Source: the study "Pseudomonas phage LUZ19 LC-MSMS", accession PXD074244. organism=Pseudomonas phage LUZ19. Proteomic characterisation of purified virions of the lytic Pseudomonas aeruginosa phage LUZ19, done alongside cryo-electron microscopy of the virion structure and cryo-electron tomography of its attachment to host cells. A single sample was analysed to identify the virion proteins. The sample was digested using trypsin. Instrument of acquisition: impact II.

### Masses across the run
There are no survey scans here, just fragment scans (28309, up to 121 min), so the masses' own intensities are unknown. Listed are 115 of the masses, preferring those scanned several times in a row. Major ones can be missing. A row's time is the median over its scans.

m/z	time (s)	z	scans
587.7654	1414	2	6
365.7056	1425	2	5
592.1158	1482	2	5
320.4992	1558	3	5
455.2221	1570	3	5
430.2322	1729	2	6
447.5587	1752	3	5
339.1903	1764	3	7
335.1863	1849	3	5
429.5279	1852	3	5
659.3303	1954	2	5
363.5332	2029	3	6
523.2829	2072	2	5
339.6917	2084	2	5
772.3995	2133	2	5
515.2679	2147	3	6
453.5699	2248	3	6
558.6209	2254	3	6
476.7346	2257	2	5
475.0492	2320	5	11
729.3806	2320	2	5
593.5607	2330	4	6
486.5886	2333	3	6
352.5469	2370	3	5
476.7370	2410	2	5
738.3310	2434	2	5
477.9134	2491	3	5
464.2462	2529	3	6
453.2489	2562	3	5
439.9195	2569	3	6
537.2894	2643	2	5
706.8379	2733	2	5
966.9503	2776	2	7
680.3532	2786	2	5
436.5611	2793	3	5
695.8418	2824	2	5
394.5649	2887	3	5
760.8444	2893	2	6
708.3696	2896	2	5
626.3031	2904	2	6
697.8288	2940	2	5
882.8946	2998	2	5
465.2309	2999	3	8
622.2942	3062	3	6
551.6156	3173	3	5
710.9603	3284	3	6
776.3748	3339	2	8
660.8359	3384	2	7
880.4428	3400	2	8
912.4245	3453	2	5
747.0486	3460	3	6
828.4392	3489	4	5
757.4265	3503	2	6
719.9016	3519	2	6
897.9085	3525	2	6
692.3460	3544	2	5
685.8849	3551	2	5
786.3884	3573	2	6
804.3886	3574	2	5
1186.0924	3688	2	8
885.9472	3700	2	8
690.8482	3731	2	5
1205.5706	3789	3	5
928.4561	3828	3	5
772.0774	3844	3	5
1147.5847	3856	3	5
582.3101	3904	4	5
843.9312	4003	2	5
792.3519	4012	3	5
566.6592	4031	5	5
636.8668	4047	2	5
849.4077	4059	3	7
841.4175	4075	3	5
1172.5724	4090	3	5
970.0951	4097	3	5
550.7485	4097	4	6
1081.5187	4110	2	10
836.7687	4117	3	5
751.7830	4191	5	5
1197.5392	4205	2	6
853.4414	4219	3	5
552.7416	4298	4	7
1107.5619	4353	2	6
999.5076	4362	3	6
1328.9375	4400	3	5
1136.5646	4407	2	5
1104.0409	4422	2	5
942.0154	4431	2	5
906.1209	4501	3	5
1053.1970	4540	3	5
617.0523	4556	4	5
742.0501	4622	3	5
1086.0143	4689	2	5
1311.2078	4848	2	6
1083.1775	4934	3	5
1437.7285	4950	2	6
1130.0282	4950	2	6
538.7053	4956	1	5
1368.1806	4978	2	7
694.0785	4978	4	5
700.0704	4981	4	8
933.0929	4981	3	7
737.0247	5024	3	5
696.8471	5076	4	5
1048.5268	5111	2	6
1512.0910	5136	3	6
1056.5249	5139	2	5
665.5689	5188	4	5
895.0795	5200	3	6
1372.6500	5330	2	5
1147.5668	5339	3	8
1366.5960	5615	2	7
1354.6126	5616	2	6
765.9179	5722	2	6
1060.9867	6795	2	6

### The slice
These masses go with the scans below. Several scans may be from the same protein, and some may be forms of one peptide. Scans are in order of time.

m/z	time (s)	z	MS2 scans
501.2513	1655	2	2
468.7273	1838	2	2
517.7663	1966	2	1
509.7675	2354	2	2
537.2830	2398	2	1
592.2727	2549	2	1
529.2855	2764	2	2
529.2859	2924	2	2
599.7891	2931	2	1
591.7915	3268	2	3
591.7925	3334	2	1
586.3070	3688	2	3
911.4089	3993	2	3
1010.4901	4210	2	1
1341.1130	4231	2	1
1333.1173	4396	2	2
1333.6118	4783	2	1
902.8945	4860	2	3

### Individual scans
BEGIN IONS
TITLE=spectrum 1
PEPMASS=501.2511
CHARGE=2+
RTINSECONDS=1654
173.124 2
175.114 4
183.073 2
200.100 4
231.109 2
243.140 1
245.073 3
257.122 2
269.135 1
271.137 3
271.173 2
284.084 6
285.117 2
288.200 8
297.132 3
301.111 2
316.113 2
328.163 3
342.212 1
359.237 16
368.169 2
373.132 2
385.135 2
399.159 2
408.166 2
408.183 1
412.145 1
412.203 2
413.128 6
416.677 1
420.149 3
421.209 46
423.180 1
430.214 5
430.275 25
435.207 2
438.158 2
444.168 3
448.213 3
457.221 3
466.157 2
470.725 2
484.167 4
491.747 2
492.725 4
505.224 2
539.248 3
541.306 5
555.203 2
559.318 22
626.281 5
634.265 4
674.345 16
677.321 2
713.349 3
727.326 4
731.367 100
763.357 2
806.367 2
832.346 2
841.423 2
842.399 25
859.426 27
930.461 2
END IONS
Sequence: AAQGDEAALR (0.99)
Marked peaks: 243.140 -> a3, 257.122 -> int. AQG, 271.137 -> b3, 271.173 -> y2-NH3, 288.200 -> y2, 301.111 -> int. QGD, 316.113 -> int. DEA, 328.163 -> b4, 342.212 -> y3-NH3, 359.237 -> y3, 373.132 -> int. GDEA, 421.209 -> y8-H2O 2+, 430.214 -> y8 2+, 430.275 -> y4, 457.221 -> y9-NH3 2+, 541.306 -> y5-H2O, 555.203 -> b6-NH3, 559.318 -> y5, 674.345 -> y6, 713.349 -> y7-H2O, 731.367 -> y7, 841.423 -> y8-H2O, 842.399 -> y8-NH3, 859.426 -> y8, 930.461 -> y9

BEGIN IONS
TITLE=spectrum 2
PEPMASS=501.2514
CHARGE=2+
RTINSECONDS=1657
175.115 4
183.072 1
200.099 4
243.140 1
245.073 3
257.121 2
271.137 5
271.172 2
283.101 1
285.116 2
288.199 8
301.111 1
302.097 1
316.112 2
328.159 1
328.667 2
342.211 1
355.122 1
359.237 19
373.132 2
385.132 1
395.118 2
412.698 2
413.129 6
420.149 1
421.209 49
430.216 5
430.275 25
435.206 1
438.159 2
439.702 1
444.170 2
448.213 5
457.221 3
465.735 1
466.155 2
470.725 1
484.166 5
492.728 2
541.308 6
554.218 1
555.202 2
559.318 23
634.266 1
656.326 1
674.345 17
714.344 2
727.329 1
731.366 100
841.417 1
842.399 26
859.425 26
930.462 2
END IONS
The same precursor as scan 1 and at about the same time. The peaks in common include scan 1's y3, y4, y5, y6, y7, y8, y8 2+ and y9.
Sequence: AAQGDEAALR (0.99)
Marked peaks: 271.137 -> b3, 271.172 -> y2-NH3, 288.199 -> y2, 301.111 -> int. QGD, 302.097 -> int. GDE, 316.112 -> int. DEA, 328.159 -> b4, 328.667 -> y6-H2O 2+, 342.211 -> y3-NH3, 359.237 -> y3, 373.132 -> int. GDEA, 421.209 -> y8-H2O 2+, 430.216 -> y8 2+, 430.275 -> y4, 457.221 -> y9-NH3 2+, 465.735 -> y9 2+, 541.308 -> y5-H2O, 554.218 -> b6-H2O, 555.202 -> b6-NH3, 559.318 -> y5, 656.326 -> y6-H2O, 674.345 -> y6, 714.344 -> y7-NH3, 731.366 -> y7, 841.417 -> y8-H2O, 842.399 -> y8-NH3, 859.425 -> y8, 930.462 -> y9

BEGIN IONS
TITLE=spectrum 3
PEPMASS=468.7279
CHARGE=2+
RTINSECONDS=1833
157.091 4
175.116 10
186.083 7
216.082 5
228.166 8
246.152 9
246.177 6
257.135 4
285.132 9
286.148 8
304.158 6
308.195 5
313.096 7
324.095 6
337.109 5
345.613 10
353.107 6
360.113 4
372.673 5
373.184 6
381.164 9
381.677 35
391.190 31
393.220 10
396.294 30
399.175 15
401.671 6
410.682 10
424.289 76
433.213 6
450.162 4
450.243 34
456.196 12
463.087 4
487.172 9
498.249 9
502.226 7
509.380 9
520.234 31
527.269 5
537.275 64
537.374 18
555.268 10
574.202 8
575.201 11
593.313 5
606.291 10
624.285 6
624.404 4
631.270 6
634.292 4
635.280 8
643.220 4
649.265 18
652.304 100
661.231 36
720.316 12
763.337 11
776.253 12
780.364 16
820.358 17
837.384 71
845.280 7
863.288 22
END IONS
Sequence: VGQN[Deamidated]SGFAR (0.99)
Marked peaks: 175.116 -> y1, 246.152 -> y2, 381.677 -> y7-H2O 2+, 393.220 -> y3, 410.682 -> y8-NH3 2+, 433.213 -> y4-NH3, 450.243 -> y4, 537.275 -> y5, 634.292 -> y6-H2O, 635.280 -> y6-NH3, 652.304 -> y6, 763.337 -> y7-NH3, 780.364 -> y7, 820.358 -> y8-NH3, 837.384 -> y8

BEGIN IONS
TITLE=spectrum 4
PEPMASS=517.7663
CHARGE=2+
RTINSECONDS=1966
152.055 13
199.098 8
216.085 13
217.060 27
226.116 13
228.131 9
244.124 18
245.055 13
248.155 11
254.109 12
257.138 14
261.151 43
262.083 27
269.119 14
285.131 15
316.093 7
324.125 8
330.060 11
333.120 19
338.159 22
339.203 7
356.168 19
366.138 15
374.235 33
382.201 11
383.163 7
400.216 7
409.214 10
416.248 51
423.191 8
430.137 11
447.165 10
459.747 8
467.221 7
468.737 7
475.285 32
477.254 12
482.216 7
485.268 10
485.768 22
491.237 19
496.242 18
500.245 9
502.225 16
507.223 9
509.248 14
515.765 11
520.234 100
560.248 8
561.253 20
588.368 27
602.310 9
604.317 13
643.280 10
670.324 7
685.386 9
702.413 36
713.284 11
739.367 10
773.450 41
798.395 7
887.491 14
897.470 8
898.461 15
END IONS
Sequence: M[Oxidation]NANLTLNK (0.99)
Marked peaks: 244.124 -> y2-NH3, 245.055 -> b2-NH3, 261.151 -> y2, 262.083 -> b2, 316.093 -> b3-NH3, 333.120 -> b3, 374.235 -> y3, 383.163 -> b4-CH4SO, 400.216 -> int. ANLT, 430.137 -> b4-NH3, 447.165 -> b4, 475.285 -> y4, 485.768 -> precursor-CH4SO 2+, 509.248 -> precursor-NH3 2+, 560.248 -> b5, 588.368 -> y5, 643.280 -> b6-H2O, 685.386 -> y6-NH3, 702.413 -> y6, 773.450 -> y7, 887.491 -> y8

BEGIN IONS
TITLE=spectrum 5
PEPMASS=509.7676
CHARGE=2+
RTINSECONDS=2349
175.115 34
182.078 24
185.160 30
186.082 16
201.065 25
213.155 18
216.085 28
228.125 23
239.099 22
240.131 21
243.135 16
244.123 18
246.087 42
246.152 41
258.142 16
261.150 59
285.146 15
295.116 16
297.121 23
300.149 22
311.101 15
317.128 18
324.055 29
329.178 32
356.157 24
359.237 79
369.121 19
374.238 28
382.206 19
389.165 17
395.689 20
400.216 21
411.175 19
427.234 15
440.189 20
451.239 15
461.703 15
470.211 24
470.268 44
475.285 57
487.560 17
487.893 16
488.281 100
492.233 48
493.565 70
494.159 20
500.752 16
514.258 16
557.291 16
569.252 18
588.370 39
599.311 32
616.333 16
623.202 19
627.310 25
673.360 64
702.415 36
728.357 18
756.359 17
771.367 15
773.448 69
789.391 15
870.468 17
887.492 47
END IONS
Against scan 4, this peptide measures about 16.00 Da lighter. The peaks in common include that scan's y3, y4, y5, y6, y7 and y8. Moved by the same mass: that scan's b2 to 246.087, b3 to 317.128.
Sequence: MNANLTLNK (0.99)
Marked peaks: 246.087 -> b2, 317.128 -> b3, 374.238 -> y3, 475.285 -> y4, 588.370 -> y5, 702.415 -> y6, 773.448 -> y7, 870.468 -> y8-NH3, 887.492 -> y8

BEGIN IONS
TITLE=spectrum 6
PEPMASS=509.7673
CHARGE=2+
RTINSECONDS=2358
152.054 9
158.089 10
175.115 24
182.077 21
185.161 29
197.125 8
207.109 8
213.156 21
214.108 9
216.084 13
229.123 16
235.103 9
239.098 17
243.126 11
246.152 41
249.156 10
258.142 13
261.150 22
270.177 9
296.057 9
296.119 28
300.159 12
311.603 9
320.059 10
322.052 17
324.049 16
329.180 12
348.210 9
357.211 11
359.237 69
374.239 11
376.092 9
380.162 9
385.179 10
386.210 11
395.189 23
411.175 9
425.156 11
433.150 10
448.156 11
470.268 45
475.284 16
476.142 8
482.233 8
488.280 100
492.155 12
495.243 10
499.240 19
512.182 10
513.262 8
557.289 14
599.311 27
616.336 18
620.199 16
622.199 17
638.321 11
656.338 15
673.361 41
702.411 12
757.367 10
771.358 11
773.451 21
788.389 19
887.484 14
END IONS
Same precursor as scan 5 and at about the same time. The peaks in common include scan 5's y3, y4, y6, y7 and y8.
Sequence: MNANLTLNK (0.90)
Marked peaks: 261.150 -> y2, 357.211 -> y3-NH3, 374.239 -> y3, 475.284 -> y4, 702.411 -> y6, 773.451 -> y7, 887.484 -> y8

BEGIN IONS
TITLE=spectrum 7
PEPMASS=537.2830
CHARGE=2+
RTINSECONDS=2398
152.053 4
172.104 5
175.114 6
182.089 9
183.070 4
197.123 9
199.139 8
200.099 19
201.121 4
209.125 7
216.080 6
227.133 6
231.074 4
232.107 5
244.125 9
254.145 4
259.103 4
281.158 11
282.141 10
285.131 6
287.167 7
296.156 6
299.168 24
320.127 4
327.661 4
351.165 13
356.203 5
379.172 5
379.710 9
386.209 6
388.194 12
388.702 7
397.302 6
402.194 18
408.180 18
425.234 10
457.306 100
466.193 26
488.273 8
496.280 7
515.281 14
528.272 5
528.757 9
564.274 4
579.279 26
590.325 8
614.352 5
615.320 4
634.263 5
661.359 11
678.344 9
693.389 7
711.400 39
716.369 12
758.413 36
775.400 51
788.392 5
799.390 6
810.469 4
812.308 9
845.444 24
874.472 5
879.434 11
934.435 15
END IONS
Sequence: QAVPVLN[Deamidated]GM[Oxidation]K (0.99)
Marked peaks: 172.104 -> a2, 182.089 -> b2-H2O, 200.099 -> b2, 281.158 -> b3-H2O, 282.141 -> b3-NH3, 287.167 -> y3-CH4SO, 299.168 -> b3, 351.165 -> y3, 402.194 -> y4-CH4SO, 425.234 -> int. PVLN[Deamidated], 466.193 -> y4, 515.281 -> y5-CH4SO, 528.272 -> precursor-H2O 2+, 579.279 -> y5, 678.344 -> y6, 711.400 -> y7-CH4SO, 775.400 -> y7, 810.469 -> y8-CH4SO, 874.472 -> y8

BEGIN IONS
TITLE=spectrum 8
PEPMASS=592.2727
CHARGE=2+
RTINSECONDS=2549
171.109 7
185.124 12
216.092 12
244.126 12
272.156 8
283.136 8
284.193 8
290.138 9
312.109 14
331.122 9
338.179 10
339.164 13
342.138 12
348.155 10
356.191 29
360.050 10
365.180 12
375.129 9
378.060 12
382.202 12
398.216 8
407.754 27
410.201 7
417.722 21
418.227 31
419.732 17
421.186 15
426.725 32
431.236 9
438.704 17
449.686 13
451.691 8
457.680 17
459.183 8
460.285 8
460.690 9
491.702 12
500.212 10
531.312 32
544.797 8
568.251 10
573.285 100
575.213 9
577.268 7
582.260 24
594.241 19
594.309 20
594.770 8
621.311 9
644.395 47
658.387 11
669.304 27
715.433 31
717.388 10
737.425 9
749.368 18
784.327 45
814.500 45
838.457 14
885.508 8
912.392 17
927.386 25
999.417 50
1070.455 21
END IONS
Sequence: LASQDTFMDR (0.99)
Marked peaks: 272.156 -> b3, 331.122 -> int. SQD, 382.202 -> b4-H2O, 421.186 -> y3, 491.702 -> y8-NH3 2+, 500.212 -> y8 2+, 568.251 -> y4, 669.304 -> y5, 784.327 -> y6, 912.392 -> y7, 999.417 -> y8, 1070.455 -> y9

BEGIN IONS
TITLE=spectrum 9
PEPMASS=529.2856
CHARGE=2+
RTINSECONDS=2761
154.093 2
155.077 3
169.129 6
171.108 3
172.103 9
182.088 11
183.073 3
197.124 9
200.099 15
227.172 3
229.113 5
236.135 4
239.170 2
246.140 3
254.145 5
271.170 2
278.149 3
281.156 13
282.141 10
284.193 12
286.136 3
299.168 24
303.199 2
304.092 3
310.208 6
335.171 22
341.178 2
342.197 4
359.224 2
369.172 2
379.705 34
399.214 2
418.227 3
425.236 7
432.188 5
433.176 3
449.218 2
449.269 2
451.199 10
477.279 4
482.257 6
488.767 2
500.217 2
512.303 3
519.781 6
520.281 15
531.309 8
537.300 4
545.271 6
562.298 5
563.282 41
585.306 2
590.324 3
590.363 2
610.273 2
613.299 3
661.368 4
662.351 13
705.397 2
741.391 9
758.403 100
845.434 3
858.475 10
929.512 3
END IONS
Compared with scan 7, the neutral mass is about 15.99 Da lighter. Recurring here: scan 7's b2 and b3. Shifted by that mass: that scan's y3 to 335.171, y5 to 563.282, y6 to 662.351, y8 to 858.475.
Sequence: QAVPVLN[Deamidated]GMK (0.60); or QAVPVLNGMK picked at isotope +1 (0.35)
Marked peaks (best match): 172.103 -> a2, 182.088 -> b2-H2O, 183.073 -> b2-NH3, 200.099 -> b2, 271.170 -> a3, 278.149 -> y2, 281.156 -> b3-H2O, 282.141 -> y5 2+, 286.136 -> int. LN[Deamidated]G, 299.168 -> b3, 304.092 -> int. N[Deamidated]GM, 310.208 -> int. PVL, 335.171 -> y3, 425.236 -> int. PVLN[Deamidated], 432.188 -> y4-H2O, 433.176 -> y4-NH3, 477.279 -> b5-H2O, 482.257 -> int. PVLN[Deamidated]G, 520.281 -> precursor-H2O 2+, 563.282 -> y5, 590.363 -> b6-H2O, 613.299 -> int. PVLN[Deamidated]GM, 662.351 -> y6, 705.397 -> b7-H2O, 858.475 -> y8, 929.512 -> y9

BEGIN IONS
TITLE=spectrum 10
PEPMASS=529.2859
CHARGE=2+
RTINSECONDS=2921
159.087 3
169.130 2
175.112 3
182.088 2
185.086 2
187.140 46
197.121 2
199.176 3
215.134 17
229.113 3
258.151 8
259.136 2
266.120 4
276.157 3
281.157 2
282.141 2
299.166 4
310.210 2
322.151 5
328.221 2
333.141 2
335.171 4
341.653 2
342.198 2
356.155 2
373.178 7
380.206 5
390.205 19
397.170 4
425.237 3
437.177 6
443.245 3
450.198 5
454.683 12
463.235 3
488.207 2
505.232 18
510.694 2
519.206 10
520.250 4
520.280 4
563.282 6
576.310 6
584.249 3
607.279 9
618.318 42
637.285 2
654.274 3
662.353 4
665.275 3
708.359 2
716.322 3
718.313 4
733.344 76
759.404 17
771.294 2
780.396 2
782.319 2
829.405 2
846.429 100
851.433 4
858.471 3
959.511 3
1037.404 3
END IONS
Compared with scan 7, this peptide measures about 15.99 Da lighter. Shared peaks include that scan's b3. Moved by the same mass: that scan's y3 to 335.171, y4 to 450.198, y5 to 563.282, y6 to 662.353, y7 to 759.404.
Sequence: QAVPVLN[Deamidated]GMK (0.85)
Marked peaks: 182.088 -> b2-H2O, 281.157 -> b3-H2O, 282.141 -> b3-NH3, 299.166 -> b3, 335.171 -> y3, 380.206 -> y7 2+, 450.198 -> y4, 520.280 -> precursor-H2O 2+, 563.282 -> y5, 662.353 -> y6, 759.404 -> y7, 858.471 -> y8

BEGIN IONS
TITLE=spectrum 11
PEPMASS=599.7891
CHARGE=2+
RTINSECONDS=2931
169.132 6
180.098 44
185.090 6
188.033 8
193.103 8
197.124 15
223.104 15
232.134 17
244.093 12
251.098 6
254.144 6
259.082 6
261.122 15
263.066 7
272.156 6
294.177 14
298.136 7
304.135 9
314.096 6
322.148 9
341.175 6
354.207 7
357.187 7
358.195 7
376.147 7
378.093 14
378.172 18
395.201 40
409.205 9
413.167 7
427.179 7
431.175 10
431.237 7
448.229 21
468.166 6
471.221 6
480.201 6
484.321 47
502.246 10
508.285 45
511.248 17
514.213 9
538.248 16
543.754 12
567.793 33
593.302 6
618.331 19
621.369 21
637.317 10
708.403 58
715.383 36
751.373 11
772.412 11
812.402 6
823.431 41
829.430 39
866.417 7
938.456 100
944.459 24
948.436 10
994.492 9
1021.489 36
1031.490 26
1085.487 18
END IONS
Sequence: IM[Oxidation]DDSLLYGR (0.99)
Marked peaks: 261.122 -> b2, 376.147 -> b3, 378.093 -> int. M[Oxidation]DD, 378.172 -> y3-NH3, 395.201 -> y3, 427.179 -> b4-CH4SO, 431.175 -> int. DDSL, 508.285 -> y4, 514.213 -> b5-CH4SO, 567.793 -> precursor-CH4SO 2+, 621.369 -> y5, 708.403 -> y6, 823.431 -> y7, 938.456 -> y8, 1021.489 -> y9-CH4SO, 1085.487 -> y9

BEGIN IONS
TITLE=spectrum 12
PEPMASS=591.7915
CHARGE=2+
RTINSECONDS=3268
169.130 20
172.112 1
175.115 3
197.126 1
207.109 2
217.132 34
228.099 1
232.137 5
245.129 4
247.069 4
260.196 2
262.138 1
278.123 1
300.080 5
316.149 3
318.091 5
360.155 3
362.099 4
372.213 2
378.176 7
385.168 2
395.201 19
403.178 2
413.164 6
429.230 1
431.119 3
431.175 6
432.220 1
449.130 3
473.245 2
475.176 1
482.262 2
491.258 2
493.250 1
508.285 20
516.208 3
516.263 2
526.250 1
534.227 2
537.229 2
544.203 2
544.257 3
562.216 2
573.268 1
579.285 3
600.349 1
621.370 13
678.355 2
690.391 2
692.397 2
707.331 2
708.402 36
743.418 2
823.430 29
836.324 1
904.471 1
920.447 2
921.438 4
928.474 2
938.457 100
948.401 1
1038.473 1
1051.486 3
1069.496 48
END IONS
Relative to scan 11, the neutral mass is about 16.00 Da lighter. Shared peaks include that scan's y3, y4, y5, y6, y7 and y8. Moved by the same mass: scan 11's b2 to 245.129, b3 to 360.155, y9 to 1069.496.
Sequence: IMDDSLLYGR (0.99)
Marked peaks: 232.137 -> y2, 245.129 -> b2, 300.080 -> int. DDS-H2O, 316.149 -> int. DSL, 318.091 -> int. DDS, 360.155 -> b3, 362.099 -> int. MDD, 378.176 -> y3-NH3, 395.201 -> y3, 429.230 -> int. DSLL, 431.175 -> int. DDSL, 449.130 -> int. MDDS, 491.258 -> y4-NH3, 508.285 -> y4, 526.250 -> y9-H2O 2+, 544.203 -> b5-H2O, 562.216 -> b5, 621.370 -> y5, 690.391 -> y6-H2O, 708.402 -> y6, 823.430 -> y7, 920.447 -> y8-H2O, 921.438 -> y8-NH3, 938.457 -> y8, 1051.486 -> y9-H2O, 1069.496 -> y9

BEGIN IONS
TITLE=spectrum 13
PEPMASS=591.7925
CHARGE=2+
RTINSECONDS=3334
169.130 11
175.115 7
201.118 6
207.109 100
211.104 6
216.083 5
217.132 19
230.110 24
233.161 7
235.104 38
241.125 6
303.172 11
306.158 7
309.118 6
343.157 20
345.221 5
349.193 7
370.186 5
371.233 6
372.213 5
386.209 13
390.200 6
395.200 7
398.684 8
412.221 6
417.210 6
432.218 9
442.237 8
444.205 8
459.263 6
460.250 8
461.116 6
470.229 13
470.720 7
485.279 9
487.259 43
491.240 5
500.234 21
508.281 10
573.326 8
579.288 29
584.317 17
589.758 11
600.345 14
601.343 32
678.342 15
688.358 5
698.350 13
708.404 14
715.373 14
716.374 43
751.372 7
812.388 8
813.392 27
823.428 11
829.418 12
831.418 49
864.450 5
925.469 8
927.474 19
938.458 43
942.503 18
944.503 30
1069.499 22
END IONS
The same precursor as scan 12. The peaks in common include scan 12's y3, y4, y6, y7, y8 and y9.
Sequence: IMDDSLLYGR (0.90)
Marked peaks: 395.200 -> y3, 412.221 -> y7 2+, 508.281 -> y4, 708.404 -> y6, 823.428 -> y7, 938.458 -> y8, 1069.499 -> y9

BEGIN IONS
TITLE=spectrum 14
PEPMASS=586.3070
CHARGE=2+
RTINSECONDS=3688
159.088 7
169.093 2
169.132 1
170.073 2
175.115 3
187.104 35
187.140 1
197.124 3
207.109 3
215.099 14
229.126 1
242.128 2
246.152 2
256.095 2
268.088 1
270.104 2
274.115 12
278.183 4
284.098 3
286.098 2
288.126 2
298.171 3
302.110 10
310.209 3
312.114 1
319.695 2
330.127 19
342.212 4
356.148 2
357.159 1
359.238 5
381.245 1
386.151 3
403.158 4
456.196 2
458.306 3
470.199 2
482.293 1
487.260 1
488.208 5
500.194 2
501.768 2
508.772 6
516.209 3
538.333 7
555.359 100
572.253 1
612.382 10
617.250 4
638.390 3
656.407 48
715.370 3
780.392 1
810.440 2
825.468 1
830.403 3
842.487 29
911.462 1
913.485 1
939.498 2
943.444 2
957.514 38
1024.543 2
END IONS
Sequence: DVDWTPVLAR (0.99)
Marked peaks: 215.099 -> b2, 229.126 -> y2-NH3, 246.152 -> y2, 278.183 -> y5 2+, 302.110 -> int. DW, 310.209 -> int. PVL, 312.114 -> b3-H2O, 330.127 -> b3, 342.212 -> y3-NH3, 359.238 -> y3, 381.245 -> int. PVLA, 403.158 -> int. DWT, 458.306 -> y4, 488.208 -> a4, 516.209 -> b4, 538.333 -> y5-NH3, 555.359 -> y5, 617.250 -> b5, 638.390 -> y6-H2O, 656.407 -> y6, 825.468 -> y7-NH3, 842.487 -> y7, 939.498 -> y8-H2O, 957.514 -> y8

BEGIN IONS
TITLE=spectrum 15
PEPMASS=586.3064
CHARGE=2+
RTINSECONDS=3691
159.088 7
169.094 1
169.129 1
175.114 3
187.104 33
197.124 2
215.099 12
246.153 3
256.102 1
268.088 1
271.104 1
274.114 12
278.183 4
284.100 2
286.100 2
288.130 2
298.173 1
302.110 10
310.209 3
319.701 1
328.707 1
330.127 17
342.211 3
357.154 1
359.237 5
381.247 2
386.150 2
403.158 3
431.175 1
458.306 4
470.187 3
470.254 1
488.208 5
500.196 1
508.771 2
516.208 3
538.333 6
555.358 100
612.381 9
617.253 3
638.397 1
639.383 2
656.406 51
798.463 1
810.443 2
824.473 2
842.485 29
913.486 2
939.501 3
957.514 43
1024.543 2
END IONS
Same precursor as scan 14 and at about the same time. Shared peaks include that scan's y2, y3, y4, y5, y5 2+, y6, y7 and y8.
Sequence: DVDWTPVLAR (0.99)
Marked peaks: 187.104 -> a2, 215.099 -> b2, 246.153 -> y2, 278.183 -> y5 2+, 288.130 -> int. WT, 298.173 -> int. TPV, 302.110 -> int. DW, 310.209 -> int. PVL, 319.701 -> y6-H2O 2+, 328.707 -> y6 2+, 330.127 -> b3, 342.211 -> y3-NH3, 359.237 -> y3, 381.247 -> int. PVLA, 403.158 -> int. DWT, 458.306 -> y4, 470.254 -> y8-H2O 2+, 488.208 -> a4, 516.208 -> b4, 538.333 -> y5-NH3, 555.358 -> y5, 617.253 -> b5, 638.397 -> y6-H2O, 639.383 -> y6-NH3, 656.406 -> y6, 824.473 -> y7-H2O, 842.485 -> y7, 939.501 -> y8-H2O, 957.514 -> y8

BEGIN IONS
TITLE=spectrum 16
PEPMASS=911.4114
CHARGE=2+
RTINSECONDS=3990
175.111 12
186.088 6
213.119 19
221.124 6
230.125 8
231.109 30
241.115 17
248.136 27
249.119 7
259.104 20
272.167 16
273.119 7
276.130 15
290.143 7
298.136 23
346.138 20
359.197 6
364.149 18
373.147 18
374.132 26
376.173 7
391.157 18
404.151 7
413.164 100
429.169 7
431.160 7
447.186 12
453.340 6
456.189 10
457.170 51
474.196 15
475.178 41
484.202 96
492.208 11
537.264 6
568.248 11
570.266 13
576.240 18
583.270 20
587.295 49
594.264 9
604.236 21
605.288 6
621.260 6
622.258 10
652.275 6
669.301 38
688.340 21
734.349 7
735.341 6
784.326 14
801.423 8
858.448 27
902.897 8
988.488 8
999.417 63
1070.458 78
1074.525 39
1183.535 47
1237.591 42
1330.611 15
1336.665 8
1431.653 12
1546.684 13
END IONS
Compared with scan 8, the neutral mass is about 638.28 Da heavier. Recurring here: that scan's y4, y5, y6, y8 and y9.
Sequence: QFDTFLASQDTFMDR (0.99)
Marked peaks: 248.136 -> a2, 259.104 -> b2-NH3, 273.119 -> y2-NH3, 276.130 -> b2, 290.143 -> y2, 346.138 -> int. FDT-H2O, 364.149 -> int. FDT, 373.147 -> b3-H2O, 374.132 -> b3-NH3, 391.157 -> b3, 474.196 -> b4-H2O, 475.178 -> b4-NH3, 492.208 -> b4, 568.248 -> y4, 583.270 -> y10-H2O 2+, 621.260 -> b5-H2O, 622.258 -> b5-NH3, 652.275 -> y5-NH3, 669.301 -> y5, 734.349 -> b6-H2O, 735.341 -> b6-NH3, 784.326 -> y6, 902.897 -> precursor-NH3 2+, 999.417 -> y8, 1070.458 -> y9, 1183.535 -> y10, 1330.611 -> y11, 1431.653 -> y12, 1546.684 -> y13

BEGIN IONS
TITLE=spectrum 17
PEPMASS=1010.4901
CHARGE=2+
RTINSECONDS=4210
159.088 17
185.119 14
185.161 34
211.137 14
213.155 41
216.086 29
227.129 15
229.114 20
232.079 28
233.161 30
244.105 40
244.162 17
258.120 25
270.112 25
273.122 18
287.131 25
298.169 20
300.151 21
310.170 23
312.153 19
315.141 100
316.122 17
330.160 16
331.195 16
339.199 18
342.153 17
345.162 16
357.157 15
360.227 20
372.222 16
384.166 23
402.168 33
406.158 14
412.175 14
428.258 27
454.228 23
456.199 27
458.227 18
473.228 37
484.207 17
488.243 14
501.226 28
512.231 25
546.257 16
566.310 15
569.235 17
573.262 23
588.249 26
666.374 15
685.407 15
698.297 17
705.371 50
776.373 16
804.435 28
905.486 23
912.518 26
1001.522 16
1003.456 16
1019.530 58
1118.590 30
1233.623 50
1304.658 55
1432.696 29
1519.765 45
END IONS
Sequence: WGAWSQADVNTVMNTALR (0.99)
Marked peaks: 244.105 -> b2, 287.131 -> int. SQA, 315.141 -> b3, 473.228 -> a4, 501.226 -> b4, 588.249 -> b5, 698.297 -> b6-H2O, 705.371 -> y6, 804.435 -> y7, 905.486 -> y8, 1001.522 -> y9-H2O, 1019.530 -> y9, 1118.590 -> y10, 1233.623 -> y11, 1304.658 -> y12, 1432.696 -> y13, 1519.765 -> y14

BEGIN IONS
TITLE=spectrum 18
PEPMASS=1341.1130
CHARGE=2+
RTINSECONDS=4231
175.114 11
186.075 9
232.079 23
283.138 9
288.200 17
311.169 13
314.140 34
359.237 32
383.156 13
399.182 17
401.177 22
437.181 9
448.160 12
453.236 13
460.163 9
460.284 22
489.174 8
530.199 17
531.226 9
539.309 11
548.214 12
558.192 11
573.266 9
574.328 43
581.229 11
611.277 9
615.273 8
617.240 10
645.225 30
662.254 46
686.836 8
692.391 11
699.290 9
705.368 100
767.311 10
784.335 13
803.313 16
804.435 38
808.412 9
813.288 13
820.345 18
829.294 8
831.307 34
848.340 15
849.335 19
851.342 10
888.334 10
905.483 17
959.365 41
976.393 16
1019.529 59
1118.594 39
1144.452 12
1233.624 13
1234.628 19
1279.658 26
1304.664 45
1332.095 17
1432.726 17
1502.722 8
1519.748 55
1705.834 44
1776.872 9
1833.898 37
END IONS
Compared with scan 17, this peptide measures about 661.25 Da heavier. The peaks in common include scan 17's y7, y8, y9, y10, y11, y12, y13 and y14. Shifted by that mass: scan 17's b3 to 976.393 (b9 here).
Sequence: NAQSM[Oxidation]NWGAWSQADVNTVMNTALR (0.99)
Marked peaks: 288.200 -> y2, 314.140 -> b3, 359.237 -> y3, 401.177 -> b4, 448.160 -> int. M[Oxidation]NW, 460.284 -> y4, 530.199 -> b5-H2O, 548.214 -> b5, 574.328 -> y5, 645.225 -> b6-NH3, 662.254 -> b6, 705.368 -> y6, 784.335 -> b7-CH4SO, 804.435 -> y7, 831.307 -> b7-NH3, 848.340 -> b7, 888.334 -> b8-NH3, 905.483 -> y8, 959.365 -> b9-NH3, 976.393 -> b9, 1019.529 -> y9, 1118.594 -> y10, 1144.452 -> b10-H2O, 1233.624 -> y11, 1234.628 -> y11 M+1, 1304.664 -> y12, 1332.095 -> precursor-H2O 2+, 1432.726 -> y13, 1502.722 -> y14-NH3, 1519.748 -> y14, 1705.834 -> y15, 1776.872 -> y16, 1833.898 -> y17

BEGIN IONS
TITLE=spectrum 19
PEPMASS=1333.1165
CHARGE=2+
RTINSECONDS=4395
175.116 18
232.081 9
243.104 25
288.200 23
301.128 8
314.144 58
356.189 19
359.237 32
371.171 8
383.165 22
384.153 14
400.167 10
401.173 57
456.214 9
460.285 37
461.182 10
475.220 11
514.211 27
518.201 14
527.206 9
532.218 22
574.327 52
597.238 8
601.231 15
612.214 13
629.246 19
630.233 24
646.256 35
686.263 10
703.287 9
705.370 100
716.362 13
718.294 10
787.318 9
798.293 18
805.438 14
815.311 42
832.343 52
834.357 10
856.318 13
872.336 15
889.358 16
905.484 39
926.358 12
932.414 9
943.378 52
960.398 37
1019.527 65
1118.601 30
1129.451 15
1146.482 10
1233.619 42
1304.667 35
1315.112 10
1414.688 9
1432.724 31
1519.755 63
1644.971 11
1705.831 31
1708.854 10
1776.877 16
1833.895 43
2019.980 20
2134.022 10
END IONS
Relative to scan 18, this peptide measures about 15.99 Da lighter. Shared peaks include scan 18's y10, y11, y12, y13, y14, y15, y16 and y17. Moved by the same mass: that scan's b5 to 532.218, b6 to 646.256, b7 to 832.343, b9 to 960.398.
Sequence: NAQSMNWGAWSQADVNTVMNTALR (0.99)
Marked peaks: 175.116 -> y1, 288.200 -> y2, 301.128 -> int. NW, 314.144 -> b3, 359.237 -> y3, 383.165 -> b4-H2O, 384.153 -> b4-NH3, 401.173 -> b4, 460.285 -> y4, 461.182 -> int. QSMN, 514.211 -> b5-H2O, 532.218 -> b5, 574.327 -> y5, 629.246 -> b6-NH3, 646.256 -> b6, 705.370 -> y6, 815.311 -> b7-NH3, 832.343 -> b7, 872.336 -> b8-NH3, 889.358 -> b8, 905.484 -> y8, 943.378 -> b9-NH3, 960.398 -> b9, 1019.527 -> y9, 1118.601 -> y10, 1129.451 -> b10-NH3, 1146.482 -> b10, 1233.619 -> y11, 1304.667 -> y12, 1414.688 -> y13-H2O, 1432.724 -> y13, 1519.755 -> y14, 1705.831 -> y15, 1776.877 -> y16, 1833.895 -> y17, 2019.980 -> y18, 2134.022 -> y19

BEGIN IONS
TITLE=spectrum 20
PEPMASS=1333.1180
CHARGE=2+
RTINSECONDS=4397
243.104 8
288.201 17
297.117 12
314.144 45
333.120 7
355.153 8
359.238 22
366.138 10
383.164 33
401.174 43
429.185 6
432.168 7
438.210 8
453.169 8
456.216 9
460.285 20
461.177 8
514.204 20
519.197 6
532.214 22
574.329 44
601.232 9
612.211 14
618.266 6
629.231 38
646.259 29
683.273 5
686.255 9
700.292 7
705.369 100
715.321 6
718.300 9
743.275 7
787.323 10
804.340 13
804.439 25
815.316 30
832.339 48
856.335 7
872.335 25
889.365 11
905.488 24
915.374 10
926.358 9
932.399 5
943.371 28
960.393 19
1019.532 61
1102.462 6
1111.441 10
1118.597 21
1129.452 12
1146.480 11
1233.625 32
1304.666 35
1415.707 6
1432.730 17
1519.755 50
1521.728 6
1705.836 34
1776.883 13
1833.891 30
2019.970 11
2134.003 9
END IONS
Same precursor as scan 19 and at about the same time. The peaks in common include scan 19's y12, y13, y14, y15, y16, y17, y18 and y19.
Sequence: NAQSMNWGAWSQADVNTVMNTALR (0.99)
Marked peaks: 288.201 -> y2, 297.117 -> b3-NH3, 314.144 -> b3, 333.120 -> int. SMN, 359.238 -> y3, 383.164 -> b4-H2O, 401.174 -> b4, 429.185 -> int. NWGA, 432.168 -> int. MNW, 460.285 -> y4, 514.204 -> b5-H2O, 532.214 -> b5, 574.329 -> y5, 618.266 -> a6, 629.231 -> b6-NH3, 646.259 -> b6, 705.369 -> y6, 804.340 -> a7, 804.439 -> y7, 815.316 -> b7-NH3, 832.339 -> b7, 872.335 -> b8-NH3, 889.365 -> b8, 905.488 -> y8, 932.399 -> a9, 943.371 -> b9-NH3, 960.393 -> b9, 1019.532 -> y9, 1118.597 -> y10, 1129.452 -> b10-NH3, 1146.480 -> b10, 1233.625 -> y11, 1304.666 -> y12, 1415.707 -> y13-NH3, 1432.730 -> y13, 1519.755 -> y14, 1705.836 -> y15, 1776.883 -> y16, 1833.891 -> y17, 2019.970 -> y18, 2134.003 -> y19

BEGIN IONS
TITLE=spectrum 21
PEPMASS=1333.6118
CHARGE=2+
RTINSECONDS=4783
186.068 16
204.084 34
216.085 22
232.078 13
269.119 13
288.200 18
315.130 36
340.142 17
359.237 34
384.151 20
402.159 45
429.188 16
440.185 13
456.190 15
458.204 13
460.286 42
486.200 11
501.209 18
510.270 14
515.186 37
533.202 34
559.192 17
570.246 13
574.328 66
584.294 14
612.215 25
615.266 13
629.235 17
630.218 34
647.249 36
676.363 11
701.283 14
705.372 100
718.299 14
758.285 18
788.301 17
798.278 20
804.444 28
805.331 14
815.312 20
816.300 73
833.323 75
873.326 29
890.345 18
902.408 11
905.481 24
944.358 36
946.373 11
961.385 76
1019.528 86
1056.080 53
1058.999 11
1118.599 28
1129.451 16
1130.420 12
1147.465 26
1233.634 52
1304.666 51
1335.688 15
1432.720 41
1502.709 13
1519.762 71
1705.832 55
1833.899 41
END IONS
Against scan 20, this peptide measures about 0.99 Da heavier. Recurring here: scan 20's y9, y10, y11, y12, y13, y14, y15 and y17. Moved by the same mass: scan 20's b3 to 315.130, b4 to 402.159, b5 to 533.202, b6 to 647.249, b7 to 833.323.
Sequence: N[Deamidated]AQSMNWGAWSQADVNTVMNTALR (0.99)
Marked peaks: 288.200 -> y2, 315.130 -> b3, 359.237 -> y3, 384.151 -> b4-H2O, 402.159 -> b4, 429.188 -> int. NWGA, 460.286 -> y4, 515.186 -> b5-H2O, 533.202 -> b5, 574.328 -> y5, 629.235 -> b6-H2O, 630.218 -> b6-NH3, 647.249 -> b6, 705.372 -> y6, 804.444 -> y7, 805.331 -> a7, 815.312 -> b7-H2O, 816.300 -> b7-NH3, 833.323 -> b7, 873.326 -> b8-NH3, 890.345 -> b8, 905.481 -> y8, 944.358 -> b9-NH3, 961.385 -> b9, 1019.528 -> y9, 1058.999 -> y19-NH3 2+, 1118.599 -> y10, 1129.451 -> b10-H2O, 1130.420 -> b10-NH3, 1147.465 -> b10, 1233.634 -> y11, 1304.666 -> y12, 1432.720 -> y13, 1502.709 -> y14-NH3, 1519.762 -> y14, 1705.832 -> y15, 1833.899 -> y17

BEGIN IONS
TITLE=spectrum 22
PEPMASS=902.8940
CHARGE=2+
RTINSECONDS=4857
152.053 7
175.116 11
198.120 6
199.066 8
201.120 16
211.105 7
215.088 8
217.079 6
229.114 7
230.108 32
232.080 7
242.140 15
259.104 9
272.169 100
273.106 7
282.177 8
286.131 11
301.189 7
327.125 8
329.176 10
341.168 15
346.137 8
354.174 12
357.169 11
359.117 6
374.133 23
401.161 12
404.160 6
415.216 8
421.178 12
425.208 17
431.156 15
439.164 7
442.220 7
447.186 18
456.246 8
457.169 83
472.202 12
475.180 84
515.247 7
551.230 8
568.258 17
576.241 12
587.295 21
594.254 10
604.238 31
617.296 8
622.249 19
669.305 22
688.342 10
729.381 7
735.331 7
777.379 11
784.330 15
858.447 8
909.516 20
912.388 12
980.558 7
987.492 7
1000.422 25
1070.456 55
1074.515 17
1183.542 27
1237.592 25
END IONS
Against scan 16, the neutral mass is about 17.03 Da lighter. Shared peaks include scan 16's y4, y5, y6, y9 and y10. Moved by the same mass: scan 16's b4 to 475.180.
Sequence: [Gln->pyro-Glu]-QFDTFLASQDTFMDR (0.99)
Marked peaks: 175.116 -> y1, 259.104 -> b2, 346.137 -> a3, 374.133 -> b3, 404.160 -> y3-NH3, 447.186 -> a4, 457.169 -> b4-H2O, 475.180 -> b4, 551.230 -> y4-NH3, 568.258 -> y4, 594.254 -> a5, 604.238 -> b5-H2O, 622.249 -> b5, 669.305 -> y5, 735.331 -> b6, 784.330 -> y6, 912.388 -> y7, 1070.456 -> y9, 1183.542 -> y10

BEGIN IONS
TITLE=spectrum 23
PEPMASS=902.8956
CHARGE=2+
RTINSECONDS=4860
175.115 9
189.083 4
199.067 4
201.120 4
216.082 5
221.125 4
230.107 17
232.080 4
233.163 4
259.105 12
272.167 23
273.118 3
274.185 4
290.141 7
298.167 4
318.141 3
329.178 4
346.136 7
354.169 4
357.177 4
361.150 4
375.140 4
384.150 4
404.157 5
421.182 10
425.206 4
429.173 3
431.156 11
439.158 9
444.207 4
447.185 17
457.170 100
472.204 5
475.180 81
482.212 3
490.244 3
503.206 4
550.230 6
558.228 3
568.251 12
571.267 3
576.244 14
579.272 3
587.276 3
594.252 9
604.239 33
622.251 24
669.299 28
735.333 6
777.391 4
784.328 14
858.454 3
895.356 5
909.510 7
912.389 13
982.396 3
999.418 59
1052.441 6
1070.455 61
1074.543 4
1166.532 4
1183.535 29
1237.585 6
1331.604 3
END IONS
Same precursor as scan 22 and at about the same time. The peaks in common include that scan's b5, b6, y4, y5, y6, y7, y9 and y10.
Sequence: [Gln->pyro-Glu]-QFDTFLASQDTFMDR (0.99)
Marked peaks: 259.105 -> b2, 273.118 -> y2-NH3, 290.141 -> y2, 346.136 -> a3, 404.157 -> y3-NH3, 421.182 -> y3, 447.185 -> a4, 457.170 -> b4-H2O, 475.180 -> b4, 568.251 -> y4, 594.252 -> a5, 604.239 -> b5-H2O, 622.251 -> b5, 669.299 -> y5, 735.333 -> b6, 784.328 -> y6, 895.356 -> y7-NH3, 912.389 -> y7, 982.396 -> y8-NH3, 999.418 -> y8, 1052.441 -> y9-H2O, 1070.455 -> y9, 1183.535 -> y10

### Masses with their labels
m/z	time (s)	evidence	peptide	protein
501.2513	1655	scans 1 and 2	AAQGDEAALR	gp37
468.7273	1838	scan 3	VGQN[Deamidated]SGFAR	gp37
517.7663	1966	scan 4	M[Oxidation]NANLTLNK	gp37
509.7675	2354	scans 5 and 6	MNANLTLNK	gp37
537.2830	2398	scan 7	QAVPVLN[Deamidated]GM[Oxidation]K	gp37
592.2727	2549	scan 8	LASQDTFMDR	gp37
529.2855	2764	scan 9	QAVPVLN[Deamidated]GMK (uncertain)	gp37
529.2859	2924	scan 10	QAVPVLN[Deamidated]GMK	gp37
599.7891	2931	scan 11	IM[Oxidation]DDSLLYGR	gp37
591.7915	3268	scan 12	IMDDSLLYGR	gp37
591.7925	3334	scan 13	IMDDSLLYGR	gp37
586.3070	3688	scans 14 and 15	DVDWTPVLAR	gp37
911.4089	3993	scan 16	QFDTFLASQDTFMDR	gp37
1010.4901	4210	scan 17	WGAWSQADVNTVMNTALR	gp37
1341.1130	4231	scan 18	NAQSM[Oxidation]NWGAWSQADVNTVMNTALR	gp37
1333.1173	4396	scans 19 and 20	NAQSMNWGAWSQADVNTVMNTALR	gp37
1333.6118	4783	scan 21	N[Deamidated]AQSMNWGAWSQADVNTVMNTALR	gp37
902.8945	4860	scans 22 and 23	[Gln->pyro-Glu]-QFDTFLASQDTFMDR	gp37

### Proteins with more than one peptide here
- Scans 1, 2, 3, 4, 5, 6, 7, 8, 9, 10, 11, 12, 13, 14, 15, 16, 17, 18, 19, 20, 21, 22 and 23: 10 peptides of Internal virion protein (gp37, A9J7C5). These scans cover residues 1050-1064, 1071-1080, 1089-1097, 1101-1110, 1118-1127 and 1138-1180 of its 1337 residues.